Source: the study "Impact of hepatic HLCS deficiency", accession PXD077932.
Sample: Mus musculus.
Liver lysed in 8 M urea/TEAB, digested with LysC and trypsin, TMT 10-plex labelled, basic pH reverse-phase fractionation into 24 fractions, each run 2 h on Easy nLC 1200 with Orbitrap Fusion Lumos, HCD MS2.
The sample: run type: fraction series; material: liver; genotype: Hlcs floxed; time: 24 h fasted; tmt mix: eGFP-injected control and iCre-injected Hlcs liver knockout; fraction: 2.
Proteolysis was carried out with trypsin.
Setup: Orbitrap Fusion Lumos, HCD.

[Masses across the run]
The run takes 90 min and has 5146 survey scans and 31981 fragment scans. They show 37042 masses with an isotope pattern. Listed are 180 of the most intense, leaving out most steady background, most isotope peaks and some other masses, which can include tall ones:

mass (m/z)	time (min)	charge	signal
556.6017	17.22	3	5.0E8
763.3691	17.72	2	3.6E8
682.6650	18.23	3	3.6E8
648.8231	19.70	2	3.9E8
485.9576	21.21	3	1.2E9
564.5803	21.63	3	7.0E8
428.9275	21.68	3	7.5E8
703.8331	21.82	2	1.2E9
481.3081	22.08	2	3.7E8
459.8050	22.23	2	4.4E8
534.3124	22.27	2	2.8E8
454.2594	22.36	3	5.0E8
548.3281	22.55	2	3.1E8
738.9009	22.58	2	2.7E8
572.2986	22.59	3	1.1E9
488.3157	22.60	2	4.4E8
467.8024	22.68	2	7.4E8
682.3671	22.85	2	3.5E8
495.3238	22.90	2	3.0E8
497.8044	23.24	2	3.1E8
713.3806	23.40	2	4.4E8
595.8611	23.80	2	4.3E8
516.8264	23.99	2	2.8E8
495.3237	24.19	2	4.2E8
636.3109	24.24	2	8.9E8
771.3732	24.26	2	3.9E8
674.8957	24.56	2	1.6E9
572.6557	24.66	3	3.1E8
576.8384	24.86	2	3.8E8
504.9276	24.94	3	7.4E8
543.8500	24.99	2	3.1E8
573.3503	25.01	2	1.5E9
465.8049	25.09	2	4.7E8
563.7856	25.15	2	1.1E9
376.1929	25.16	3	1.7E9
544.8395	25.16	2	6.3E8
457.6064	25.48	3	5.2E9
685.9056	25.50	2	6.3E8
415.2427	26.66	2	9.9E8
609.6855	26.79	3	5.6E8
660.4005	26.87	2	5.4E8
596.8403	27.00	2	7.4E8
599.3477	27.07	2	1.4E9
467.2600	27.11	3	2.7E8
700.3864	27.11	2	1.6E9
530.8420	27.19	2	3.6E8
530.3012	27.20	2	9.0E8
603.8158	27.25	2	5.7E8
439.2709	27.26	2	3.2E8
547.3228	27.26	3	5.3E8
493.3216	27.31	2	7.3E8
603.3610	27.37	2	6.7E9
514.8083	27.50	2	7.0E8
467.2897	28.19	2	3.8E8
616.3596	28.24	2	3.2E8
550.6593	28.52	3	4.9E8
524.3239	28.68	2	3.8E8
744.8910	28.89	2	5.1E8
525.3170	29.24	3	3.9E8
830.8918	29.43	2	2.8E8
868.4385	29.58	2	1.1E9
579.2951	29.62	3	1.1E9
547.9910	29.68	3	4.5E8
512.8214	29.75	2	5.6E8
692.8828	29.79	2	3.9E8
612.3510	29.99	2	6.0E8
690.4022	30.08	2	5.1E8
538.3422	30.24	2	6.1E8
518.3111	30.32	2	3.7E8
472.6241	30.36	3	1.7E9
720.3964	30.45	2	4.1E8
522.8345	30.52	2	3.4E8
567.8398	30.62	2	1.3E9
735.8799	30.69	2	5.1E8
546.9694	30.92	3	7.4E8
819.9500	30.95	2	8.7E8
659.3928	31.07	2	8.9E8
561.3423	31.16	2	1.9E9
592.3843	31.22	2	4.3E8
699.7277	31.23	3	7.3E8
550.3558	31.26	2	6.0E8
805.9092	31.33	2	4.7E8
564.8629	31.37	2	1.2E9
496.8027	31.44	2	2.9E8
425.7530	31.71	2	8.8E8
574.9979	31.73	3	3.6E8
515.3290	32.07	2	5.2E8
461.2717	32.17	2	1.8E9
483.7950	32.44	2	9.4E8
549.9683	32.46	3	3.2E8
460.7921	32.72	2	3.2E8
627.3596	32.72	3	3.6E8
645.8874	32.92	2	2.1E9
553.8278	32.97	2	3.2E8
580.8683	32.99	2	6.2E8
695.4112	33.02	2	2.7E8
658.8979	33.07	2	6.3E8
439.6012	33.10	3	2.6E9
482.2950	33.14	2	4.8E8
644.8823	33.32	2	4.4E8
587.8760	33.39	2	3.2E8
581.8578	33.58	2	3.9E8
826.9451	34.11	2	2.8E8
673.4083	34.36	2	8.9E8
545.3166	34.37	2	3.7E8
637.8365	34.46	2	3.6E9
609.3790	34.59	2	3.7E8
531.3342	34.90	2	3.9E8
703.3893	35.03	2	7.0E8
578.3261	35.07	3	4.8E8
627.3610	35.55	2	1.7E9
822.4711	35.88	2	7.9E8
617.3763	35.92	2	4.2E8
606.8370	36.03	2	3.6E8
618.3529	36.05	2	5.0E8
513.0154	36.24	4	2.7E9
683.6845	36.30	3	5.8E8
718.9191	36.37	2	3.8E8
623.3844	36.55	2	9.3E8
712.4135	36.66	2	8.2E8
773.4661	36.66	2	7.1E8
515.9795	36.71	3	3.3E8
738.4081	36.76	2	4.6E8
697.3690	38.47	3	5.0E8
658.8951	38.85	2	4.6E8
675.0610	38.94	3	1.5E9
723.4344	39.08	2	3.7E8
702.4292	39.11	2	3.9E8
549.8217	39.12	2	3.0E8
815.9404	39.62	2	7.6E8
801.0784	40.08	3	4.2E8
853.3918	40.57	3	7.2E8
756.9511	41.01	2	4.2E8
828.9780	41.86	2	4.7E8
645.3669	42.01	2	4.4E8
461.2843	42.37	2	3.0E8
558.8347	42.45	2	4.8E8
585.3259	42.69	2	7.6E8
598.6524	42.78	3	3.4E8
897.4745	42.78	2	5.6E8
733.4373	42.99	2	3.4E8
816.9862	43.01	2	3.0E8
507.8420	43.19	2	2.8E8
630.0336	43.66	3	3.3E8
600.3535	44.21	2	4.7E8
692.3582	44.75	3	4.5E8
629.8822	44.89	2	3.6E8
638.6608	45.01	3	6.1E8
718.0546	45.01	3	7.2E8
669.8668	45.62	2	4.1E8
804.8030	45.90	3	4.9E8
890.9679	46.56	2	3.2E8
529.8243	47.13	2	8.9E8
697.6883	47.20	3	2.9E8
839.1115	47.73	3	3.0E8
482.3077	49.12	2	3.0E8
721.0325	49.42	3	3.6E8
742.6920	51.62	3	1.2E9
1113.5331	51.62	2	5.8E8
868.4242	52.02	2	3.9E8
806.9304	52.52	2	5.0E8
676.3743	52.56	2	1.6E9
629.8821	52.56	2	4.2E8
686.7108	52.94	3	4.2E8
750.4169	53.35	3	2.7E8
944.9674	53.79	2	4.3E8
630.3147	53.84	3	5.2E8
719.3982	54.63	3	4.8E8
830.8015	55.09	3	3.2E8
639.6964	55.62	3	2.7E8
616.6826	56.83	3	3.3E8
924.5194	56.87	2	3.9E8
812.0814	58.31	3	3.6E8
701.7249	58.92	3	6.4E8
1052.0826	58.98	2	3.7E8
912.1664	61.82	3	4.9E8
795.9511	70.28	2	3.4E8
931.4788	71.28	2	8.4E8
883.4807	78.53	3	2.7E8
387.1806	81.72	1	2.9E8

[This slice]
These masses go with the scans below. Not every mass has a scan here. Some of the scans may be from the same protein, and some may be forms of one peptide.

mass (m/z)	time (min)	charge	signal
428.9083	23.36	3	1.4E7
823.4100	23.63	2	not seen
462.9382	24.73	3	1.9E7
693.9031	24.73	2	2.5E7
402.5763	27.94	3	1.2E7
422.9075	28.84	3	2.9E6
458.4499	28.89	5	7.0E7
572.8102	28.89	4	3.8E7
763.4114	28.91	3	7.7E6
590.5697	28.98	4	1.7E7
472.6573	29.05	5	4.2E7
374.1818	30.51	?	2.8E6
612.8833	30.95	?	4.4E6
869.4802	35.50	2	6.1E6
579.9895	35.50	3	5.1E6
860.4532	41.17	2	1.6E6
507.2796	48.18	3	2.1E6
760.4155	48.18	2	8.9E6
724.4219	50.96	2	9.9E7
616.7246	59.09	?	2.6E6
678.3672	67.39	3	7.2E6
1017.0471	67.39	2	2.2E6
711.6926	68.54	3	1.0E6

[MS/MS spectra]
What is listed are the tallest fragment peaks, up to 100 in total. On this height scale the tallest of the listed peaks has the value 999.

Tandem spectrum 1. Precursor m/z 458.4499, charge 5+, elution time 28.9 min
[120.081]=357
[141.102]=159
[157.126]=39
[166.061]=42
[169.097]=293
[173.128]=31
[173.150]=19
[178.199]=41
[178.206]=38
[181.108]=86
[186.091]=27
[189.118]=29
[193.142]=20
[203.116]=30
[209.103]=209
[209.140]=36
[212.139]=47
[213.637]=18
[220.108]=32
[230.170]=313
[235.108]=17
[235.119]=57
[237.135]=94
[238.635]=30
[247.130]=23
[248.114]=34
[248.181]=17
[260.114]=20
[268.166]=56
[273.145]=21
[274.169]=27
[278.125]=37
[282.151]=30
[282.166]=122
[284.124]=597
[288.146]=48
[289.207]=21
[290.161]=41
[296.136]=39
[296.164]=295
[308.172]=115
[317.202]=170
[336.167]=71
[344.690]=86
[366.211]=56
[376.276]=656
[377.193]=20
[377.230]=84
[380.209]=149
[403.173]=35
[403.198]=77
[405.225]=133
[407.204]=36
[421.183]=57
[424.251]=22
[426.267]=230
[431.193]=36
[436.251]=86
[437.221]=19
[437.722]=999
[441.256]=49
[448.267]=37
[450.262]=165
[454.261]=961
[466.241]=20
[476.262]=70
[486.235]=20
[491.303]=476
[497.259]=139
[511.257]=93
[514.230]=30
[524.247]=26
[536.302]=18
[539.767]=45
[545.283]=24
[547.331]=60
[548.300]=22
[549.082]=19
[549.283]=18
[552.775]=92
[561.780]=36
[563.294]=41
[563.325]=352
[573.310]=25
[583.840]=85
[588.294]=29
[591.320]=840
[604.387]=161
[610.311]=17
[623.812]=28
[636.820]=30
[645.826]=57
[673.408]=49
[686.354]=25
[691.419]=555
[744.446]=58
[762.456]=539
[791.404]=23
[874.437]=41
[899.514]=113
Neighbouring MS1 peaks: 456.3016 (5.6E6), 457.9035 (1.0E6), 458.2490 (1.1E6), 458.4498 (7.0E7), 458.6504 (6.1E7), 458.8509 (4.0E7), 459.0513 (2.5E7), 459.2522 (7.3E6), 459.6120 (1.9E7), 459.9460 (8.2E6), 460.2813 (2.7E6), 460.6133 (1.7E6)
Sequences that fit:
- (+229.16)-SHHPADFTPAVHASLDK(+229.16) (99%)
From: Hemoglobin subunit alpha (Hba, P01942) (or a close relative)
Annotation: 120.081 F immonium, 141.102 internal PA-CO, 169.097 internal PA, 181.108 internal HA-CO, 209.103 internal HA, 209.140 internal VH-CO, 230.170 tag ion, 235.119 internal HP, 237.135 internal VH, 268.166 internal PAV, 278.125 internal HAS-H2O, 284.124 internal PAD, 289.207 a_1, 296.136 internal HAS, 296.164 b_3^2, 308.172 internal AVH, 317.202 b_1, 344.690 b_4^2, 376.276 y_1, 380.209 b_5^2, 405.225 internal PAVH, 407.204 b_9^3, 421.183 internal HPAD, 426.267 a_2, 431.193 internal PADF, 436.251 b_2-H2O, 437.722 b_6^2, 441.256 y_6-H2O^2, 450.262 y_6^2, 454.261 b_2, 476.262 internal PAVHA, 491.303 y_2, 511.257 b_7^2, 552.775 b_8-H2O^2, 561.780 b_8^2, 563.294 internal PAVHAS, 563.325 a_3, 573.310 b_3-H2O, 583.840 y_9^2, 591.320 b_3, 604.387 y_3, 610.311 b_9^2, 636.820 b_10-H2O^2, 645.826 b_10^2, 673.408 y_4-H2O, 686.354 b_11-H2O^2, 691.419 y_4, 744.446 y_5-H2O, 762.456 y_5, 874.437 b_6, 899.514 y_6

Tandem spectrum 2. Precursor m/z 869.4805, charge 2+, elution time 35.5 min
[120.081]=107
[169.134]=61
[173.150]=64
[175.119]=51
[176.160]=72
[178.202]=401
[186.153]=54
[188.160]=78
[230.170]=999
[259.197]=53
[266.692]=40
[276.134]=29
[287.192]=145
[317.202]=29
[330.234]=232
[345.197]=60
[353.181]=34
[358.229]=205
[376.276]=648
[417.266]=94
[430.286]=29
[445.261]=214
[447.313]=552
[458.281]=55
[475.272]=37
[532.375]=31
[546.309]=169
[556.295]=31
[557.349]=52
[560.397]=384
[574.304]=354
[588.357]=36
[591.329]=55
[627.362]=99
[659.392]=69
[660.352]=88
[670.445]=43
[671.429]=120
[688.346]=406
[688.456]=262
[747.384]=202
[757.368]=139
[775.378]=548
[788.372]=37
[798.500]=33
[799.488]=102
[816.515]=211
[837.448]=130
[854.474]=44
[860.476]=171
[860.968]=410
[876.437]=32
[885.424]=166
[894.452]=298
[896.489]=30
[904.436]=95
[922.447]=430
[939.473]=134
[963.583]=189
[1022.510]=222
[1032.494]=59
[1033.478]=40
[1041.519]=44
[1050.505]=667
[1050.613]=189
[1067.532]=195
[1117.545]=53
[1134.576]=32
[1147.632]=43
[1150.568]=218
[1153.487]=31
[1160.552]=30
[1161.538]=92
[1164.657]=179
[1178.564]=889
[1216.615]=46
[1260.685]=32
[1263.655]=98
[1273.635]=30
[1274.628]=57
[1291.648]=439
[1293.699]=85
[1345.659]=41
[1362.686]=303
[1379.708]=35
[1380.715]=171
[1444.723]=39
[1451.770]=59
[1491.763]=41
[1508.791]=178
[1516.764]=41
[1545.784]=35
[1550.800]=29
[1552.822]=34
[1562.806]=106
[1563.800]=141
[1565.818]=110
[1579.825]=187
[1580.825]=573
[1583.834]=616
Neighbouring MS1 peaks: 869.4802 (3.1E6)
Sequences that fit:
- (+229.16)-GASENSFQQLAK(+229.16) (99%)
From: GTP-binding protein (Ifi47, Q61635)
Annotation: 120.081 F immonium, 230.170 tag ion, 259.197 a_1, 276.134 internal FQ, 287.192 b_1, 330.234 a_2, 358.229 b_2, 376.276 y_1, 417.266 a_3, 430.286 y_2-NH3, 445.261 b_3, 447.313 y_2, 546.309 a_4, 556.295 b_4-H2O, 560.397 y_3, 574.304 b_4, 660.352 a_5, 670.445 y_4-H2O, 671.429 y_4-NH3, 688.346 b_5, 688.456 y_4, 747.384 a_6, 757.368 b_6-H2O, 775.378 b_6, 799.488 y_5-NH3, 816.515 y_5, 860.476 precursor-H2O^2, 860.968 precursor-NH3^2, 894.452 a_7, 904.436 b_7-H2O, 922.447 b_7, 963.583 y_6, 1022.510 a_8, 1032.494 b_8-H2O, 1033.478 b_8-NH3, 1050.505 b_8, 1050.613 y_7, 1147.632 y_8-NH3, 1150.568 a_9, 1160.552 b_9-H2O, 1161.538 b_9-NH3, 1164.657 y_8, 1178.564 b_9, 1263.655 a_10, 1273.635 b_10-H2O, 1274.628 b_10-NH3, 1291.648 b_10, 1293.699 y_9, 1345.659 b_11-NH3, 1362.686 b_11, 1451.770 y_11

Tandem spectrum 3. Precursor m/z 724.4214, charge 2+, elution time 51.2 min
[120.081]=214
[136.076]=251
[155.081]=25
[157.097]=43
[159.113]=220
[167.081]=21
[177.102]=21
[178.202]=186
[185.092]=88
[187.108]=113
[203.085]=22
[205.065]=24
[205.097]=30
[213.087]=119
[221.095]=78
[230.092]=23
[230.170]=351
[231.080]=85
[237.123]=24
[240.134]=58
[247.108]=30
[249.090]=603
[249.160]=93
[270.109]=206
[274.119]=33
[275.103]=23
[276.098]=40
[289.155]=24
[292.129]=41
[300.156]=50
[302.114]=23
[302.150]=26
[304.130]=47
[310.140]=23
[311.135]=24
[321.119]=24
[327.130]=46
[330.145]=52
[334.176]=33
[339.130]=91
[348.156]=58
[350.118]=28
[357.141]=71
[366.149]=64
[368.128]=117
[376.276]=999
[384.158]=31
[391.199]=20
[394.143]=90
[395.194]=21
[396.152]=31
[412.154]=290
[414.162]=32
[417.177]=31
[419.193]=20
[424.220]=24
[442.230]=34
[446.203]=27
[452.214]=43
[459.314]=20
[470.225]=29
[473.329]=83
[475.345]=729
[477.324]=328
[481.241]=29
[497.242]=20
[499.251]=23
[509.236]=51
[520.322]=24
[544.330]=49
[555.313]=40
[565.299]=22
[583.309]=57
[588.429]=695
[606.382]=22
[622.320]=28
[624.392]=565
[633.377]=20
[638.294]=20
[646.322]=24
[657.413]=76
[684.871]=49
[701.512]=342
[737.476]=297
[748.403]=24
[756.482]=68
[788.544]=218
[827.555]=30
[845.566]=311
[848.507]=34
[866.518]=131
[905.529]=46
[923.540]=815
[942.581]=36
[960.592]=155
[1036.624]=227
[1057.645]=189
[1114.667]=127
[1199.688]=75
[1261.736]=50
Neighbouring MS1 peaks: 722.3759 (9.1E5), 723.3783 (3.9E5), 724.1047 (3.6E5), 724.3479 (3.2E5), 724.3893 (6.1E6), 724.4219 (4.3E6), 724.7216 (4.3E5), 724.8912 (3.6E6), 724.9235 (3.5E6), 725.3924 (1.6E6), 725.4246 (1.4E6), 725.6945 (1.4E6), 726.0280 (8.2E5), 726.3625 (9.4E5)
Sequences that fit: unassigned
Several fragments fit a peptide of similar m/z: (+229.16)-GVSAIVYM(+15.99)VDAADQEK(+229.16) (3+), giving 376.276 y_1, 544.330 b_4, 633.377 y_3, 657.413 b_5, 748.403 y_4, 756.482 b_6

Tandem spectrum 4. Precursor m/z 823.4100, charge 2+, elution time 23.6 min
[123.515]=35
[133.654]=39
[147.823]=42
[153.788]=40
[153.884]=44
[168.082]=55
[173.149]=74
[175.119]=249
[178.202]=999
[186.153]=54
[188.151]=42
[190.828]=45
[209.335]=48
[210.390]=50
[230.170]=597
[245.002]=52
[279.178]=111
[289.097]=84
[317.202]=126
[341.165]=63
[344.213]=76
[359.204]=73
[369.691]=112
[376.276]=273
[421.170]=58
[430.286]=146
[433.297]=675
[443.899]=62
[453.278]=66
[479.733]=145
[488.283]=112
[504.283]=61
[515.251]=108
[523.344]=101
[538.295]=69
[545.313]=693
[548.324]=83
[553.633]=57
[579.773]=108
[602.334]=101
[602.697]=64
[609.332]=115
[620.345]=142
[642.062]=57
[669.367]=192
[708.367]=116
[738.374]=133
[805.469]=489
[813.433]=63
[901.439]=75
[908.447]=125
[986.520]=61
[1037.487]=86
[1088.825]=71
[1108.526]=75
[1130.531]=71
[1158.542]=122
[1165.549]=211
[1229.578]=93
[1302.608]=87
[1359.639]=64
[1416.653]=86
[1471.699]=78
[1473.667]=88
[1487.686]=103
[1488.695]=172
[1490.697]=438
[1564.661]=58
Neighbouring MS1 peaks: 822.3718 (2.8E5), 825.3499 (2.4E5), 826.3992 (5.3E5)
Sequences that fit:
- (+229.16)-GGHGAEYGAEALER (99%)
From: Hemoglobin subunit alpha (Hba, P01942) (or a close relative)
Annotation: 175.119 y_1, 230.170 tag ion, 344.213 b_2, 421.170 internal GAEY, 453.278 a_3, 479.733 b_8^2, 488.283 y_4, 515.251 b_9^2, 538.295 b_4, 579.773 b_10^2, 609.332 b_5, 738.374 b_6, 901.439 b_7, 908.447 y_8, 1037.487 y_9, 1108.526 y_10, 1158.542 b_10, 1165.549 y_11, 1229.578 b_11, 1302.608 y_12, 1359.639 y_13, 1471.699 b_13

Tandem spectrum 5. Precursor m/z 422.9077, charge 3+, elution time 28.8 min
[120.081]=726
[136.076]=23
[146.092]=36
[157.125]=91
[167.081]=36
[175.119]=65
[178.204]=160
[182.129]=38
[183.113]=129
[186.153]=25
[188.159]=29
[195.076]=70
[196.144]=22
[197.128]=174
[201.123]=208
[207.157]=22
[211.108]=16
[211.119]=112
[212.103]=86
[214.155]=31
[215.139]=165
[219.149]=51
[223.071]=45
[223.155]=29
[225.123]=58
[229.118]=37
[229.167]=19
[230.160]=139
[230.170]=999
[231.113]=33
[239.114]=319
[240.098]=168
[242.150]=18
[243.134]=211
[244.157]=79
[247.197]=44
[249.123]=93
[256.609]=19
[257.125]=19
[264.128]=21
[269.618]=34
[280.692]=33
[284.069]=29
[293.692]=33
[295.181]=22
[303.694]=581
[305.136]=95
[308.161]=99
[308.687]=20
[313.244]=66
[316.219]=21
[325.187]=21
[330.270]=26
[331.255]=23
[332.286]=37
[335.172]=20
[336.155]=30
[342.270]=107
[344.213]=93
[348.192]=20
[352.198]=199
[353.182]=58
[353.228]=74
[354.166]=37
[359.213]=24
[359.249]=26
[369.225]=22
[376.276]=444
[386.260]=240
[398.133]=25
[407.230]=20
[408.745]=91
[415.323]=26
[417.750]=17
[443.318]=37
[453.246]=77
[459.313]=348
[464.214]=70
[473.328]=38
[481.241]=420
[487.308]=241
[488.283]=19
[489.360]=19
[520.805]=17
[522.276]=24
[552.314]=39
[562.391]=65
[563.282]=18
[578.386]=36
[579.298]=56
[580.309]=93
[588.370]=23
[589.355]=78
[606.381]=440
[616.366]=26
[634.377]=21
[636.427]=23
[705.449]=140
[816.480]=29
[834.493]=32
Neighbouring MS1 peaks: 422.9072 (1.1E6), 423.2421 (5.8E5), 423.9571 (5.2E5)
Sequences that fit: no reliable match

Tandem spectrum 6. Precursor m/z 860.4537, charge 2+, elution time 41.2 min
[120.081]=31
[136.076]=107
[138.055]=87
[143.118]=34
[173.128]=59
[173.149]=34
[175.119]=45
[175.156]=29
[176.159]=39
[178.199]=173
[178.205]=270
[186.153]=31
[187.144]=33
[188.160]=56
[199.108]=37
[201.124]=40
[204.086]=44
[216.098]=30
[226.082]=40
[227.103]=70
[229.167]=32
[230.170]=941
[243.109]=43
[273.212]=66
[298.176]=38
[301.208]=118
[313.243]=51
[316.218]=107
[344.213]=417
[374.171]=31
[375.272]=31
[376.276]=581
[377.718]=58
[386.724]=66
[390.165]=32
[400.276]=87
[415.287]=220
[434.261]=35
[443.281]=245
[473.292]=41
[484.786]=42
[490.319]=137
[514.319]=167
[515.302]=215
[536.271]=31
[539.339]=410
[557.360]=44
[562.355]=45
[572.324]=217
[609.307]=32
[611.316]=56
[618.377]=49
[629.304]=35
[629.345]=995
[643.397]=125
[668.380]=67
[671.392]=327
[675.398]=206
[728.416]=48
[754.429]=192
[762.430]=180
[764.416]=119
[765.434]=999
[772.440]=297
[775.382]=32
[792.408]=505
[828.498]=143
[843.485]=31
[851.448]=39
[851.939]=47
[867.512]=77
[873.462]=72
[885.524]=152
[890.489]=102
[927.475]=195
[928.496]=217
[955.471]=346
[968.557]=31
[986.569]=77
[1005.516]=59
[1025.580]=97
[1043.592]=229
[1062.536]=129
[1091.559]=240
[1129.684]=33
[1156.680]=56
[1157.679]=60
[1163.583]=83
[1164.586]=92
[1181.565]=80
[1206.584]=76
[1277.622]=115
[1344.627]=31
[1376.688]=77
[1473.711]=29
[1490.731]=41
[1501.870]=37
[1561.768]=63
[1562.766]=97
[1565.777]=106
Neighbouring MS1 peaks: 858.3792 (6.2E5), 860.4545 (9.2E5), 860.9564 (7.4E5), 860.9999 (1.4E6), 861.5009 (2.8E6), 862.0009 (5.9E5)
Sequences that fit:
- (+229.16)-NVADYYPEYK(+229.16) (99%)
From: V-type proton ATPase subunit d 1 (Atp6v0d1, P51863)
Annotation: 136.076 Y immonium, 199.108 internal PE-CO, 227.103 internal PE, 230.170 tag ion, 316.218 a_1, 344.213 b_1, 376.276 y_1, 390.165 internal YPE, 415.287 a_2, 443.281 b_2, 514.319 b_3, 539.339 y_2, 629.345 b_4, 668.380 y_3, 764.416 a_5, 765.434 y_4, 775.382 b_5-NH3, 792.408 b_5, 851.448 precursor-H2O^2, 851.939 precursor-NH3^2, 927.475 a_6, 928.496 y_5, 955.471 b_6, 1091.559 y_6, 1181.565 b_8, 1206.584 y_7, 1277.622 y_8, 1344.627 b_9, 1376.688 y_9

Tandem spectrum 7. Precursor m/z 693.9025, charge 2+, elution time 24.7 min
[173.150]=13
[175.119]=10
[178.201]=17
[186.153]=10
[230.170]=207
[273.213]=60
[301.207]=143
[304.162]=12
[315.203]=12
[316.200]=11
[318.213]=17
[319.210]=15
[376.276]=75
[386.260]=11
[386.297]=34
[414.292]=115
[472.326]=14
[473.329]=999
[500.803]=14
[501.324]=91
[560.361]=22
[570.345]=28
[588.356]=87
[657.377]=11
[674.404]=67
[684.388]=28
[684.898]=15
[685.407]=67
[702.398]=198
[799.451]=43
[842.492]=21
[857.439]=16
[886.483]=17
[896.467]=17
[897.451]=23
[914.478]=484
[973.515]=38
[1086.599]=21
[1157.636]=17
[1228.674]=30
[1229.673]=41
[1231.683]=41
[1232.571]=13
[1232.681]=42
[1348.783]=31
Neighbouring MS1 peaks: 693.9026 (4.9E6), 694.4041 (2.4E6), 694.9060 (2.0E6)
Sequences that fit:
- (+229.16)-ALSSNPDPK(+229.16) (99%)
From: 3-oxoacyl-[acyl-carrier-protein] synthase, mitochondrial (Oxsm, Q9D404)
Annotation: 230.170 tag ion, 273.213 a_1, 301.207 b_1, 376.276 y_1, 386.297 a_2, 414.292 b_2, 473.329 y_2, 501.324 b_3, 560.361 a_4, 570.345 b_4-H2O, 588.356 b_4, 674.404 a_5, 684.388 b_5-H2O, 684.898 precursor-H2O^2, 685.407 y_4, 702.398 b_5, 799.451 b_6, 886.483 y_6, 896.467 b_7-H2O, 897.451 b_7-NH3, 914.478 b_7, 973.515 y_7, 1086.599 y_8

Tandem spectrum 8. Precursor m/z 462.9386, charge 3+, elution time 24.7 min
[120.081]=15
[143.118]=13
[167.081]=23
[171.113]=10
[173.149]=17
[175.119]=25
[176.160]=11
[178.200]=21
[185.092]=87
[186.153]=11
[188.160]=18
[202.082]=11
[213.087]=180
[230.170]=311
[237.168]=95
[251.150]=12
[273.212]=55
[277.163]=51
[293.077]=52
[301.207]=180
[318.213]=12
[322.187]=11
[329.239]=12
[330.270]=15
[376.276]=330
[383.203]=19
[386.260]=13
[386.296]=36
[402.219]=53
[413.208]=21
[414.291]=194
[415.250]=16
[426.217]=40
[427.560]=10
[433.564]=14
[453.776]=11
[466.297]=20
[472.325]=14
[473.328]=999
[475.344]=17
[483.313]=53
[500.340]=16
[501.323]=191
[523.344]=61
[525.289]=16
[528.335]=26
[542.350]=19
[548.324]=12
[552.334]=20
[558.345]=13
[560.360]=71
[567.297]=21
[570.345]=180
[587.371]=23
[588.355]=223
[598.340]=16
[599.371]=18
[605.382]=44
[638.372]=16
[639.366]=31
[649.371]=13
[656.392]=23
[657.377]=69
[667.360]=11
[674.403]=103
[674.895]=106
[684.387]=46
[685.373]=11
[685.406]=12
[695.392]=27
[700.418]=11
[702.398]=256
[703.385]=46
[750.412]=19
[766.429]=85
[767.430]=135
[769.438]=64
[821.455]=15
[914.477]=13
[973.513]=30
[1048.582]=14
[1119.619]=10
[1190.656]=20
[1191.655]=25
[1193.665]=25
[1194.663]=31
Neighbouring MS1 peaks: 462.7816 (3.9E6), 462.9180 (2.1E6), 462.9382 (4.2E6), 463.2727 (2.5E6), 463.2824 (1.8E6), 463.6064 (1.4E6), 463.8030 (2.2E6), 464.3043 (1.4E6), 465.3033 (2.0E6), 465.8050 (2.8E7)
The same neutral mass as scan 7, at another charge and at about the same time. Shared peaks include scan 7's b_3, b_4, b_5, b_7, y_1, y_2, y_4 and y_7.
Sequences that fit:
- (+229.16)-ALSSNPDPK(+229.16) (99%)
From: 3-oxoacyl-[acyl-carrier-protein] synthase, mitochondrial (Oxsm, Q9D404)
Annotation: 185.092 internal PD-CO, 202.082 internal SN, 213.087 internal PD, 230.170 tag ion, 237.168 y_2^2, 273.212 a_1, 301.207 b_1, 376.276 y_1, 386.296 a_2, 414.291 b_2, 473.328 y_2, 483.313 b_3-H2O, 501.323 b_3, 560.360 a_4, 570.345 b_4-H2O, 588.355 b_4, 674.403 a_5, 684.387 b_5-H2O, 685.373 b_5-NH3, 685.406 y_4, 702.398 b_5, 914.477 b_7, 973.513 y_7

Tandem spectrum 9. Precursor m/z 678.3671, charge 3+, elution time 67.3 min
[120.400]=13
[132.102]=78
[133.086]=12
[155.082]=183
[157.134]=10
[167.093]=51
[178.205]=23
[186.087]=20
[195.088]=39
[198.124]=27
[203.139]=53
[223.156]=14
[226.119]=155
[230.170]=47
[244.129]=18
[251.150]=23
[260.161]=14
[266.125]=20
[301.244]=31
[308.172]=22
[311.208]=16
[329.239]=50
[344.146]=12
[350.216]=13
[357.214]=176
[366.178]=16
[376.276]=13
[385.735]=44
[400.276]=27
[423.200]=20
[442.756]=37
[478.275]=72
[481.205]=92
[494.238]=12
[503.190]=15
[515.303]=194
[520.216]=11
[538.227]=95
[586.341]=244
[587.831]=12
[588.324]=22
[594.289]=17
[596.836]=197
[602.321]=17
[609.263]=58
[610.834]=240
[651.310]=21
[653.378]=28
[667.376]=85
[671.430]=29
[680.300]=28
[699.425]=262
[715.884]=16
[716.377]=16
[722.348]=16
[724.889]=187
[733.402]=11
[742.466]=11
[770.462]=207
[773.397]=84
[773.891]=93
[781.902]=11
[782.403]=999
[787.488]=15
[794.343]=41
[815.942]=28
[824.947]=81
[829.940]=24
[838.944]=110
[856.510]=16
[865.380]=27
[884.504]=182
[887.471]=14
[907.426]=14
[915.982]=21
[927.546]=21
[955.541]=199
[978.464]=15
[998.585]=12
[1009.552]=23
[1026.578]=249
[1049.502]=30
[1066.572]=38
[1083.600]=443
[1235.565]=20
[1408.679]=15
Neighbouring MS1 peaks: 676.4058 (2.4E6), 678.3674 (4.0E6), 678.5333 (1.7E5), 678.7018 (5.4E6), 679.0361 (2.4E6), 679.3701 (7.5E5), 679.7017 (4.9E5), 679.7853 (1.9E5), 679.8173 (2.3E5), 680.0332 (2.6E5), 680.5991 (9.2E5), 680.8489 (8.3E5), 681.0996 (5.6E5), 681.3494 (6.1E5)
Sequences that fit:
- (+229.16)-VADALANAAGHLDDLPGAL (99%)
From: a variant or close relative of Hemoglobin subunit alpha (Hba, P01942)
Annotation: 132.102 y_1, 155.082 internal PG, 167.093 internal GH-CO, 186.087 internal AN, 195.088 internal GH, 203.139 y_2, 223.156 internal HL-CO, 226.119 internal PGA, 230.170 tag ion, 251.150 internal HL, 260.161 y_3, 266.125 internal AGH, 301.244 a_1, 308.172 internal GHL, 329.239 b_1, 344.146 internal LDD, 357.214 y_4, 366.178 internal HLD, 400.276 b_2, 423.200 internal GHLD, 481.205 internal HLDD, 515.303 b_3, 586.341 b_4, 602.321 b_11-NH3^2, 610.834 b_11^2, 667.376 b_12^2, 671.430 a_5, 699.425 b_5, 715.884 b_13-H2O^2, 716.377 b_13-NH3^2, 724.889 b_13^2, 742.466 a_6, 770.462 b_6, 773.397 b_14-H2O^2, 773.891 b_14-NH3^2, 782.403 b_14^2, 829.940 b_15-H2O^2, 838.944 b_15^2, 856.510 a_7, 884.504 b_7, 887.471 b_16^2, 915.982 b_17^2, 927.546 a_8, 955.541 b_8, 998.585 a_9, 1009.552 b_9-NH3, 1026.578 b_9, 1066.572 b_10-NH3, 1083.600 b_10

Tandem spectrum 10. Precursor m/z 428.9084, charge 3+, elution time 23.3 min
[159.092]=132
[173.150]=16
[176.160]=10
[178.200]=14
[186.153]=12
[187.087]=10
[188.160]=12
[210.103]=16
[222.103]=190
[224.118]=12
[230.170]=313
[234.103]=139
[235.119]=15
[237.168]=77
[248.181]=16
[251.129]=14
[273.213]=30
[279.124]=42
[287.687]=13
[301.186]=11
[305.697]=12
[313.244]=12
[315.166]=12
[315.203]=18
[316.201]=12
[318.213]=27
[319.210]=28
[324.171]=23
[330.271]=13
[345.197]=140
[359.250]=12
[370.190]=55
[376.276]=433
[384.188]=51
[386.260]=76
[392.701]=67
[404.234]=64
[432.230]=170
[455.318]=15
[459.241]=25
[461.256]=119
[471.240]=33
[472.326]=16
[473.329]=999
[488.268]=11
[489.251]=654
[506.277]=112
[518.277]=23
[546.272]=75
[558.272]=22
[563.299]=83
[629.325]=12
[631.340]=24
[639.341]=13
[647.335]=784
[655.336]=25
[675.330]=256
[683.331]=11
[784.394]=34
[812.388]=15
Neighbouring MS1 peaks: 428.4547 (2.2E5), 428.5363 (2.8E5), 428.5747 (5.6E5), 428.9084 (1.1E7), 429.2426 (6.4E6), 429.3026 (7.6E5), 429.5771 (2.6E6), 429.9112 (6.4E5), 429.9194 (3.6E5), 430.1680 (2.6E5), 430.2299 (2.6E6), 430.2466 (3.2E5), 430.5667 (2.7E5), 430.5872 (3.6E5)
Sequences that fit:
- (+229.16)-DSGWHPK(+229.16) (99%)
From: 3-oxoacyl-[acyl-carrier-protein] synthase, mitochondrial (Oxsm, Q9D404)
Annotation: 159.092 W immonium, 230.170 tag ion, 235.119 internal HP, 237.168 y_2^2, 305.697 y_3^2, 345.197 b_1, 359.250 y_1-NH3, 376.276 y_1, 404.234 a_2, 432.230 b_2, 455.318 y_2-H2O, 461.256 a_3, 471.240 b_3-H2O, 473.329 y_2, 489.251 b_3, 647.335 a_4, 675.330 b_4, 784.394 a_5, 812.388 b_5

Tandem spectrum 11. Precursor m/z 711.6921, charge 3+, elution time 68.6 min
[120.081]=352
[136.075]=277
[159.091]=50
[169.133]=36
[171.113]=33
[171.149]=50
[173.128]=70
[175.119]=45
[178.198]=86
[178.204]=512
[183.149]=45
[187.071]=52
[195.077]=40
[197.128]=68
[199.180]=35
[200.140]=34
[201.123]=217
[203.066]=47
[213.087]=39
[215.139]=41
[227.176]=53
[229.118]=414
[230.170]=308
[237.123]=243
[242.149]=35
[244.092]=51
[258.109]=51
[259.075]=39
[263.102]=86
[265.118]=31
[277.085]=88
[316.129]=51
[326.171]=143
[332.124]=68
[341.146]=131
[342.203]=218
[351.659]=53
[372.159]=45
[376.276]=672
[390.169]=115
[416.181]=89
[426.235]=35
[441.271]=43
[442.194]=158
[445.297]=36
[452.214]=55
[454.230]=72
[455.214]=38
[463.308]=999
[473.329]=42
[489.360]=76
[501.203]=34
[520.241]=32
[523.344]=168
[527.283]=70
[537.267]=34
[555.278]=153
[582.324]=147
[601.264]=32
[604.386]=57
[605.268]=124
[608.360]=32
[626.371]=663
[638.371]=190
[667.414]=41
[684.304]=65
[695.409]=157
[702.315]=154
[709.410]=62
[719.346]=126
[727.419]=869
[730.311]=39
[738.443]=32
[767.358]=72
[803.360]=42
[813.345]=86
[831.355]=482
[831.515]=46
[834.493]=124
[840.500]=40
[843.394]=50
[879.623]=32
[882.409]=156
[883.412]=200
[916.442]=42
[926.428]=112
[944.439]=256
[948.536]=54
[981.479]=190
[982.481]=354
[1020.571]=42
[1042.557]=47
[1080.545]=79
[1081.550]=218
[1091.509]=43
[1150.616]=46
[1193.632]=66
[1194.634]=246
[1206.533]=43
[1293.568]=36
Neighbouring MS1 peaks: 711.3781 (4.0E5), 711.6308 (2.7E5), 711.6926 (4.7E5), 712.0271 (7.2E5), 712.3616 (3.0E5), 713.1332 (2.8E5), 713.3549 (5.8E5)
Sequences that fit:
- TPDQIM(+15.99)ELFDSITYSK(+229.16) (99%)
From: Aminopeptidase N (Anpep, P97449)
Annotation: 120.081 F immonium, 136.075 Y immonium, 171.113 a_2, 173.128 internal SI-CO, 197.128 internal IT-H2O, 201.123 internal SI, 203.066 internal DS, 213.087 internal PD, 215.139 internal IT, 230.170 tag ion, 237.123 internal TY-CO, 242.149 internal QI, 244.092 internal DQ, 259.075 internal M(+15.99)E-H2O, 263.102 internal FD, 265.118 internal TY, 277.085 internal M(+15.99)E, 341.146 internal PDQ, 372.159 internal IM(+15.99)E-H2O, 376.276 y_1, 390.169 internal IM(+15.99)E, 442.194 b_4, 445.297 y_2-H2O, 454.230 internal PDQI, 463.308 y_2, 527.283 a_5, 537.267 b_5-H2O, 555.278 b_5, 601.264 internal PDQIM(+15.99), 608.360 y_3-H2O, 626.371 y_3, 684.304 b_6-H2O, 702.315 b_6, 709.410 y_4-H2O, 727.419 y_4, 730.311 internal PDQIM(+15.99)E, 767.358 b_7-CH4SO, 803.360 a_7, 813.345 b_7-H2O, 831.355 b_7, 840.500 y_5, 916.442 a_8, 926.428 b_8-H2O, 944.439 b_8, 1042.557 y_7, 1091.509 b_9, 1206.533 b_10, 1293.568 b_11

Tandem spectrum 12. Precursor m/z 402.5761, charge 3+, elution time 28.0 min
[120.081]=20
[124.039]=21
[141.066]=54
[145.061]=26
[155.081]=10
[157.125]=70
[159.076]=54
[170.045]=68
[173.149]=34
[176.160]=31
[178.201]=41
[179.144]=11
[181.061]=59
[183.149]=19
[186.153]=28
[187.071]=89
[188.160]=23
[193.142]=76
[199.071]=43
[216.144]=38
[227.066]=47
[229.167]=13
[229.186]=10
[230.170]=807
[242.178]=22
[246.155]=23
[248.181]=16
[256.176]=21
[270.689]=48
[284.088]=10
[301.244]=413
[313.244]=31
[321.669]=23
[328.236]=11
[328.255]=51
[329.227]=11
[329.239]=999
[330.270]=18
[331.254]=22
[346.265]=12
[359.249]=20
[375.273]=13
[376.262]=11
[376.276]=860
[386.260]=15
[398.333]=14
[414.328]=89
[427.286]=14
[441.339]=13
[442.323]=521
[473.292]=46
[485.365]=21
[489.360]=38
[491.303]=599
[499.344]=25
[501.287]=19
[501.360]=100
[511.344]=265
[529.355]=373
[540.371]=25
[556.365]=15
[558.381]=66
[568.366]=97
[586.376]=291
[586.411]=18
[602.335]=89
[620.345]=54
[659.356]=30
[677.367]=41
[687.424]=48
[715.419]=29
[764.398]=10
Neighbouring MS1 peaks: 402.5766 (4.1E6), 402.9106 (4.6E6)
Sequences that fit:
- (+229.16)-VLSGEDK(+229.16) (99%)
From: Hemoglobin subunit alpha (Hba, P01942) (or a close relative)
Annotation: 145.061 internal SG, 159.076 internal GE-CO, 187.071 internal GE, 230.170 tag ion, 246.155 y_2^2, 301.244 a_1, 329.239 b_1, 359.249 y_1-NH3, 376.276 y_1, 414.328 a_2, 442.323 b_2, 473.292 y_2-H2O, 491.303 y_2, 501.360 a_3, 511.344 b_3-H2O, 529.355 b_3, 558.381 a_4, 568.366 b_4-H2O, 586.376 b_4, 602.335 y_3-H2O, 620.345 y_3, 659.356 y_4-H2O, 677.367 y_4, 687.424 a_5, 715.419 b_5, 764.398 y_5

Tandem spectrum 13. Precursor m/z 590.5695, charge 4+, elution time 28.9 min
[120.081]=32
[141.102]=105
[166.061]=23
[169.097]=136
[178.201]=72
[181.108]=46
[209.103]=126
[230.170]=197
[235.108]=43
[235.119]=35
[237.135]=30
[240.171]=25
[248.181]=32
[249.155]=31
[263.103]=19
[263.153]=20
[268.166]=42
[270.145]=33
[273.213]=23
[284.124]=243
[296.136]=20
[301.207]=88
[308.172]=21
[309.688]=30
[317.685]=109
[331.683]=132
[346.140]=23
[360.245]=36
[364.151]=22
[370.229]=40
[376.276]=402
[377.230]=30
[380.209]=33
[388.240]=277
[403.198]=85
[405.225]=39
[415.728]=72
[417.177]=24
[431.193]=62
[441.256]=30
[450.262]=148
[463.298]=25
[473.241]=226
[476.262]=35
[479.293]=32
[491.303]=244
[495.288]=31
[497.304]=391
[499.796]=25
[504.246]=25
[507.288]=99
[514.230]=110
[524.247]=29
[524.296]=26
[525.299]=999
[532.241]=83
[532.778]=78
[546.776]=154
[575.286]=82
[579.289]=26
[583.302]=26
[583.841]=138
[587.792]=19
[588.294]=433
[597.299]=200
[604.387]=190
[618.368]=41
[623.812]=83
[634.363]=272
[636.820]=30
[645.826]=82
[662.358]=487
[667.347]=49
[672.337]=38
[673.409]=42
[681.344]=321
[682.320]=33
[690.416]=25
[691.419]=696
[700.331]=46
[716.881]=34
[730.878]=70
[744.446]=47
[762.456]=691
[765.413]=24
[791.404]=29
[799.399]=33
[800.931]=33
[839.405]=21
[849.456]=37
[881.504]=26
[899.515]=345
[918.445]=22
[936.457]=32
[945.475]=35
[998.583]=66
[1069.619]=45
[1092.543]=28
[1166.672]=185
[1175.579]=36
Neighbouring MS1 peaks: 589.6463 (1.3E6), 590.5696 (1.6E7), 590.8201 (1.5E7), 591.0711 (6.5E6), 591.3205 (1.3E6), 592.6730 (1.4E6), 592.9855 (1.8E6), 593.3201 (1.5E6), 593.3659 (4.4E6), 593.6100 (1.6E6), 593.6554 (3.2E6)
Compared with scan 1, this peptide measures about 71.04 Da heavier. The peaks in common include scan 1's y_1, y_2, y_3, y_4, y_5, y_6, y_6^2 and y_9^2. Shifted by that mass, divided by the ion's charge: that scan's b_1 to 388.240 (b_2 here), b_2 to 525.299 (b_3 here), b_3 to 662.358 (b_4 here), b_3^2 to 331.683 (b_4^2 here), b_4^2 to 380.209 (b_5^2 here).
Sequences that fit:
- (+229.16)-ASHHPADFTPAVHASLDK(+229.16) (99%)
From: Hemoglobin subunit alpha (Hba, P01942) (or a close relative)
Annotation: 120.081 F immonium, 141.102 internal PA-CO, 169.097 internal PA, 181.108 internal HA-CO, 209.103 internal HA, 230.170 tag ion, 235.108 internal DF-CO, 235.119 internal HP, 237.135 internal VH, 263.103 internal DF, 263.153 b_3^2, 268.166 internal PAV, 270.145 internal TPA, 273.213 a_1, 284.124 internal PAD, 296.136 internal HAS, 301.207 b_1, 308.172 internal AVH, 331.683 b_4^2, 346.140 internal DFT-H2O, 360.245 a_2, 364.151 internal DFT, 370.229 b_2-H2O, 376.276 y_1, 380.209 b_5^2, 388.240 b_2, 405.225 internal PAVH, 415.728 b_6^2, 431.193 internal PADF, 441.256 y_6-H2O^2, 450.262 y_6^2, 473.241 b_7^2, 476.262 internal PAVHA, 491.303 y_2, 497.304 a_3, 499.796 y_7^2, 507.288 b_3-H2O, 525.299 b_3, 532.241 internal PADFT, 546.776 b_8^2, 583.841 y_9^2, 588.294 b_9-H2O^2, 597.299 b_9^2, 604.387 y_3, 634.363 y_10^2, 636.820 b_10-H2O^2, 645.826 b_10^2, 662.358 b_4, 672.337 b_11-H2O^2, 673.409 y_4-H2O, 681.344 b_11^2, 691.419 y_4, 730.878 b_12^2, 744.446 y_5-H2O, 762.456 y_5, 765.413 y_12^2, 800.931 y_13^2, 849.456 y_14^2, 881.504 y_6-H2O, 899.515 y_6, 945.475 b_7, 998.583 y_7, 1069.619 y_8, 1092.543 b_8, 1166.672 y_9, 1175.579 b_9-H2O

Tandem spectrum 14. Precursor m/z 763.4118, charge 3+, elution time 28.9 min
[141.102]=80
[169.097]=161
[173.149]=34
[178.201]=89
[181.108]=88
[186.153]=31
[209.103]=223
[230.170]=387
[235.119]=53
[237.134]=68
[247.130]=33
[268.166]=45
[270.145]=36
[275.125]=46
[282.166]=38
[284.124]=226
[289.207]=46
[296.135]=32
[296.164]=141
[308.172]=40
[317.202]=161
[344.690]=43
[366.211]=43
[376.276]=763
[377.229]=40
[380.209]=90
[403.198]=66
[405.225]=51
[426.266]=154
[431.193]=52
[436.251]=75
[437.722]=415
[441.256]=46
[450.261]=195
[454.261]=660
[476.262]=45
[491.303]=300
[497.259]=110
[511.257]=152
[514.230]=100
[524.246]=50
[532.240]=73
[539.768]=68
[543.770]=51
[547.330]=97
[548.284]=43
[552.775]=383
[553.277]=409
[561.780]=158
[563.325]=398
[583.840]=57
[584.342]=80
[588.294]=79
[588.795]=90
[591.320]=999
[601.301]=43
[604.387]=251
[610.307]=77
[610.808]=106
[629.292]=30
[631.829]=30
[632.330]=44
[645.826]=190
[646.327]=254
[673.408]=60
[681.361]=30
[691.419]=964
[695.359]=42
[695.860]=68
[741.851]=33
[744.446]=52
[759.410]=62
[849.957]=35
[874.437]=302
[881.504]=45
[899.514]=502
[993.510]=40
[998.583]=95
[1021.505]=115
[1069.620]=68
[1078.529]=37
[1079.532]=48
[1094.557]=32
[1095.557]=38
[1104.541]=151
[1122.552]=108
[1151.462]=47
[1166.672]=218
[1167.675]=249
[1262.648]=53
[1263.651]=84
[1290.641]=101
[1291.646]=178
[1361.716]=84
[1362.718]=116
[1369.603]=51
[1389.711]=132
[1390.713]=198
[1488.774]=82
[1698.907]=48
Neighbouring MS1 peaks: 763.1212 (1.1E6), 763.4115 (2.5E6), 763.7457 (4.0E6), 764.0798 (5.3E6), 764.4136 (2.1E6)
The same neutral mass as scan 1, in a different charge state and at about the same time. The peaks in common include that scan's b_10^2, y_1, y_2, y_3, y_4, y_6, y_6^2 and y_9^2.
Sequences that fit:
- (+229.16)-SHHPADFTPAVHASLDK(+229.16) (99%)
From: Hemoglobin subunit alpha (Hba, P01942) (or a close relative)
Annotation: 141.102 internal PA-CO, 169.097 internal PA, 181.108 internal HA-CO, 209.103 internal HA, 230.170 tag ion, 235.119 internal HP, 237.134 internal VH, 247.130 internal HH-CO, 268.166 internal PAV, 270.145 internal TPA, 275.125 internal HH, 284.124 internal PAD, 289.207 a_1, 296.135 internal HAS, 296.164 b_3^2, 308.172 internal AVH, 317.202 b_1, 344.690 b_4^2, 376.276 y_1, 380.209 b_5^2, 405.225 internal PAVH, 426.266 a_2, 431.193 internal PADF, 436.251 b_2-H2O, 437.722 b_6^2, 441.256 y_6-H2O^2, 450.261 y_6^2, 454.261 b_2, 476.262 internal PAVHA, 491.303 y_2, 511.257 b_7^2, 532.240 internal PADFT, 552.775 b_8-H2O^2, 553.277 b_8-H2O^2 13C, 561.780 b_8^2, 563.325 a_3, 583.840 y_9^2, 584.342 y_9^2 13C, 591.320 b_3, 601.301 b_9-H2O^2, 604.387 y_3, 610.307 b_9^2, 610.808 b_9^2 13C, 629.292 internal PADFTP, 645.826 b_10^2, 646.327 b_10^2 13C, 673.408 y_4-H2O, 691.419 y_4, 695.359 b_11^2, 695.860 b_11^2 13C, 744.446 y_5-H2O, 759.410 b_5, 874.437 b_6, 881.504 y_6-H2O, 899.514 y_6, 993.510 a_7, 998.583 y_7, 1021.505 b_7, 1069.620 y_8, 1094.557 a_8, 1095.557 a_8 13C, 1104.541 b_8-H2O, 1122.552 b_8, 1166.672 y_9, 1167.675 y_9 13C, 1262.648 a_10, 1290.641 b_10, 1361.716 a_11, 1362.718 a_11 13C, 1389.711 b_11, 1390.713 b_11 13C

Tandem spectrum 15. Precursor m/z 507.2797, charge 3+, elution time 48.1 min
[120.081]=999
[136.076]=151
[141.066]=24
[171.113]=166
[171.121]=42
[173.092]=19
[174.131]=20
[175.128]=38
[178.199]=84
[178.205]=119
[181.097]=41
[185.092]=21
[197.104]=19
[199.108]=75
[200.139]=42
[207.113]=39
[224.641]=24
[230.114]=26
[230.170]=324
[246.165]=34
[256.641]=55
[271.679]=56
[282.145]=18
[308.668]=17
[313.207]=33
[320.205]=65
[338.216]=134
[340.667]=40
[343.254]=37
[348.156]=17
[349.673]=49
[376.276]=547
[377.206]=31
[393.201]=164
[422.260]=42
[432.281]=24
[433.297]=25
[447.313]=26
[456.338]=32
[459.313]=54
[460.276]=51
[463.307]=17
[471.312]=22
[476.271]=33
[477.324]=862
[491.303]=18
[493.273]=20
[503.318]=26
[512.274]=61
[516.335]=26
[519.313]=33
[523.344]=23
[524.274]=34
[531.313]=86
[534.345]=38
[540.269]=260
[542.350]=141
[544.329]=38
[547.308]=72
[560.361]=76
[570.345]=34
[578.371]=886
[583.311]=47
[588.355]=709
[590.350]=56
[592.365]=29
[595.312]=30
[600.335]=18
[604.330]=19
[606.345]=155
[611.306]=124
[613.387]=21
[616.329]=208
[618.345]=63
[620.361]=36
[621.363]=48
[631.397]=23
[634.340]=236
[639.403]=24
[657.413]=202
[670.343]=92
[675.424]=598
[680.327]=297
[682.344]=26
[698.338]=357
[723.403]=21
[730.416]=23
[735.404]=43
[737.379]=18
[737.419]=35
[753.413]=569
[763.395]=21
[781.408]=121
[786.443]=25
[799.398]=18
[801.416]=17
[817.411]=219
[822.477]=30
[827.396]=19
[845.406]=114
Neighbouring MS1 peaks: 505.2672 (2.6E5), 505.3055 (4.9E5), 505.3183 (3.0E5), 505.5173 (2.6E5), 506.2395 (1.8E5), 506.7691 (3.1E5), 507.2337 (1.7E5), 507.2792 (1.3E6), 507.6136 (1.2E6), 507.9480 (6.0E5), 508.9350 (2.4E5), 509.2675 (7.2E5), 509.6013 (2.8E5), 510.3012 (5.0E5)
Sequences that fit:
- (+229.16)-M(+31.99)FASFPTTK(+229.16) (90%)
From: Hemoglobin subunit alpha (Hba, P01942) (or a close relative)
Annotation: 120.081 F immonium, 171.113 internal PT-CO, 181.097 internal PT-H2O, 199.108 internal PT, 230.170 tag ion, 338.216 y_4^2, 376.276 y_1, 393.201 b_1, 459.313 y_2-H2O, 477.324 y_2, 512.274 a_2, 540.269 b_2, 560.361 y_3-H2O, 578.371 y_3, 583.311 a_3, 611.306 b_3, 657.413 y_4-H2O, 670.343 a_4, 675.424 y_4, 680.327 b_4-H2O, 698.338 b_4, 817.411 a_5, 827.396 b_5-H2O, 845.406 b_5

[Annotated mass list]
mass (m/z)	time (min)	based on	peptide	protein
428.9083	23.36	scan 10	(+229.16)-DSGWHPK(+229.16)	Oxsm
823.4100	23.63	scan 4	(+229.16)-GGHGAEYGAEALER	Hba (or a close relative)
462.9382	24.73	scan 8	(+229.16)-ALSSNPDPK(+229.16)	Oxsm
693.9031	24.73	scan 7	(+229.16)-ALSSNPDPK(+229.16)	Oxsm
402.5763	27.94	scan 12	(+229.16)-VLSGEDK(+229.16)	Hba (or a close relative)
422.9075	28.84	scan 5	no label	-
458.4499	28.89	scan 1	(+229.16)-SHHPADFTPAVHASLDK(+229.16)	Hba (or a close relative)
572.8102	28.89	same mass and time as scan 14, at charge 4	(+229.16)-SHHPADFTPAVHASLDK(+229.16)	Hba (or a close relative)
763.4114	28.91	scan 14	(+229.16)-SHHPADFTPAVHASLDK(+229.16)	Hba (or a close relative)
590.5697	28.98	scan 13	(+229.16)-ASHHPADFTPAVHASLDK(+229.16)	Hba (or a close relative)
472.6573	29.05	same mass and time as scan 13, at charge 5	(+229.16)-ASHHPADFTPAVHASLDK(+229.16)	Hba (or a close relative)
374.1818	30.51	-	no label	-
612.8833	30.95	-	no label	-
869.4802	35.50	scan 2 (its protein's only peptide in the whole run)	(+229.16)-GASENSFQQLAK(+229.16)	Ifi47 (rests on one peptide)
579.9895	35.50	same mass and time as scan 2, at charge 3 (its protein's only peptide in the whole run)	(+229.16)-GASENSFQQLAK(+229.16)	Ifi47 (rests on one peptide)
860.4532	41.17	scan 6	(+229.16)-NVADYYPEYK(+229.16)	Atp6v0d1
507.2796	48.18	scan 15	(+229.16)-M(+31.99)FASFPTTK(+229.16)	Hba (or a close relative)
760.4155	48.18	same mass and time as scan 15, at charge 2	(+229.16)-M(+31.99)FASFPTTK(+229.16)	Hba (or a close relative)
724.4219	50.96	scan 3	no label	-
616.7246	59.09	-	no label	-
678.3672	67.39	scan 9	(+229.16)-VADALANAAGHLDDLPGAL	a variant or close relative of Hba
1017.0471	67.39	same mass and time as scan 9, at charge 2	(+229.16)-VADALANAAGHLDDLPGAL	a variant or close relative of Hba
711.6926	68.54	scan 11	TPDQIM(+15.99)ELFDSITYSK(+229.16)	Anpep

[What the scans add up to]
- Scans 1, 4, 9, 12, 13, 14 and 15: 6 peptides of Hemoglobin subunit alpha (Hba, P01942) or of its close relatives.
- Scans 7, 8 and 10: 2 peptides of 3-oxoacyl-[acyl-carrier-protein] synthase, mitochondrial (Oxsm, Q9D404). These scans cover residues 132-138 and 253-261 of its 459 residues.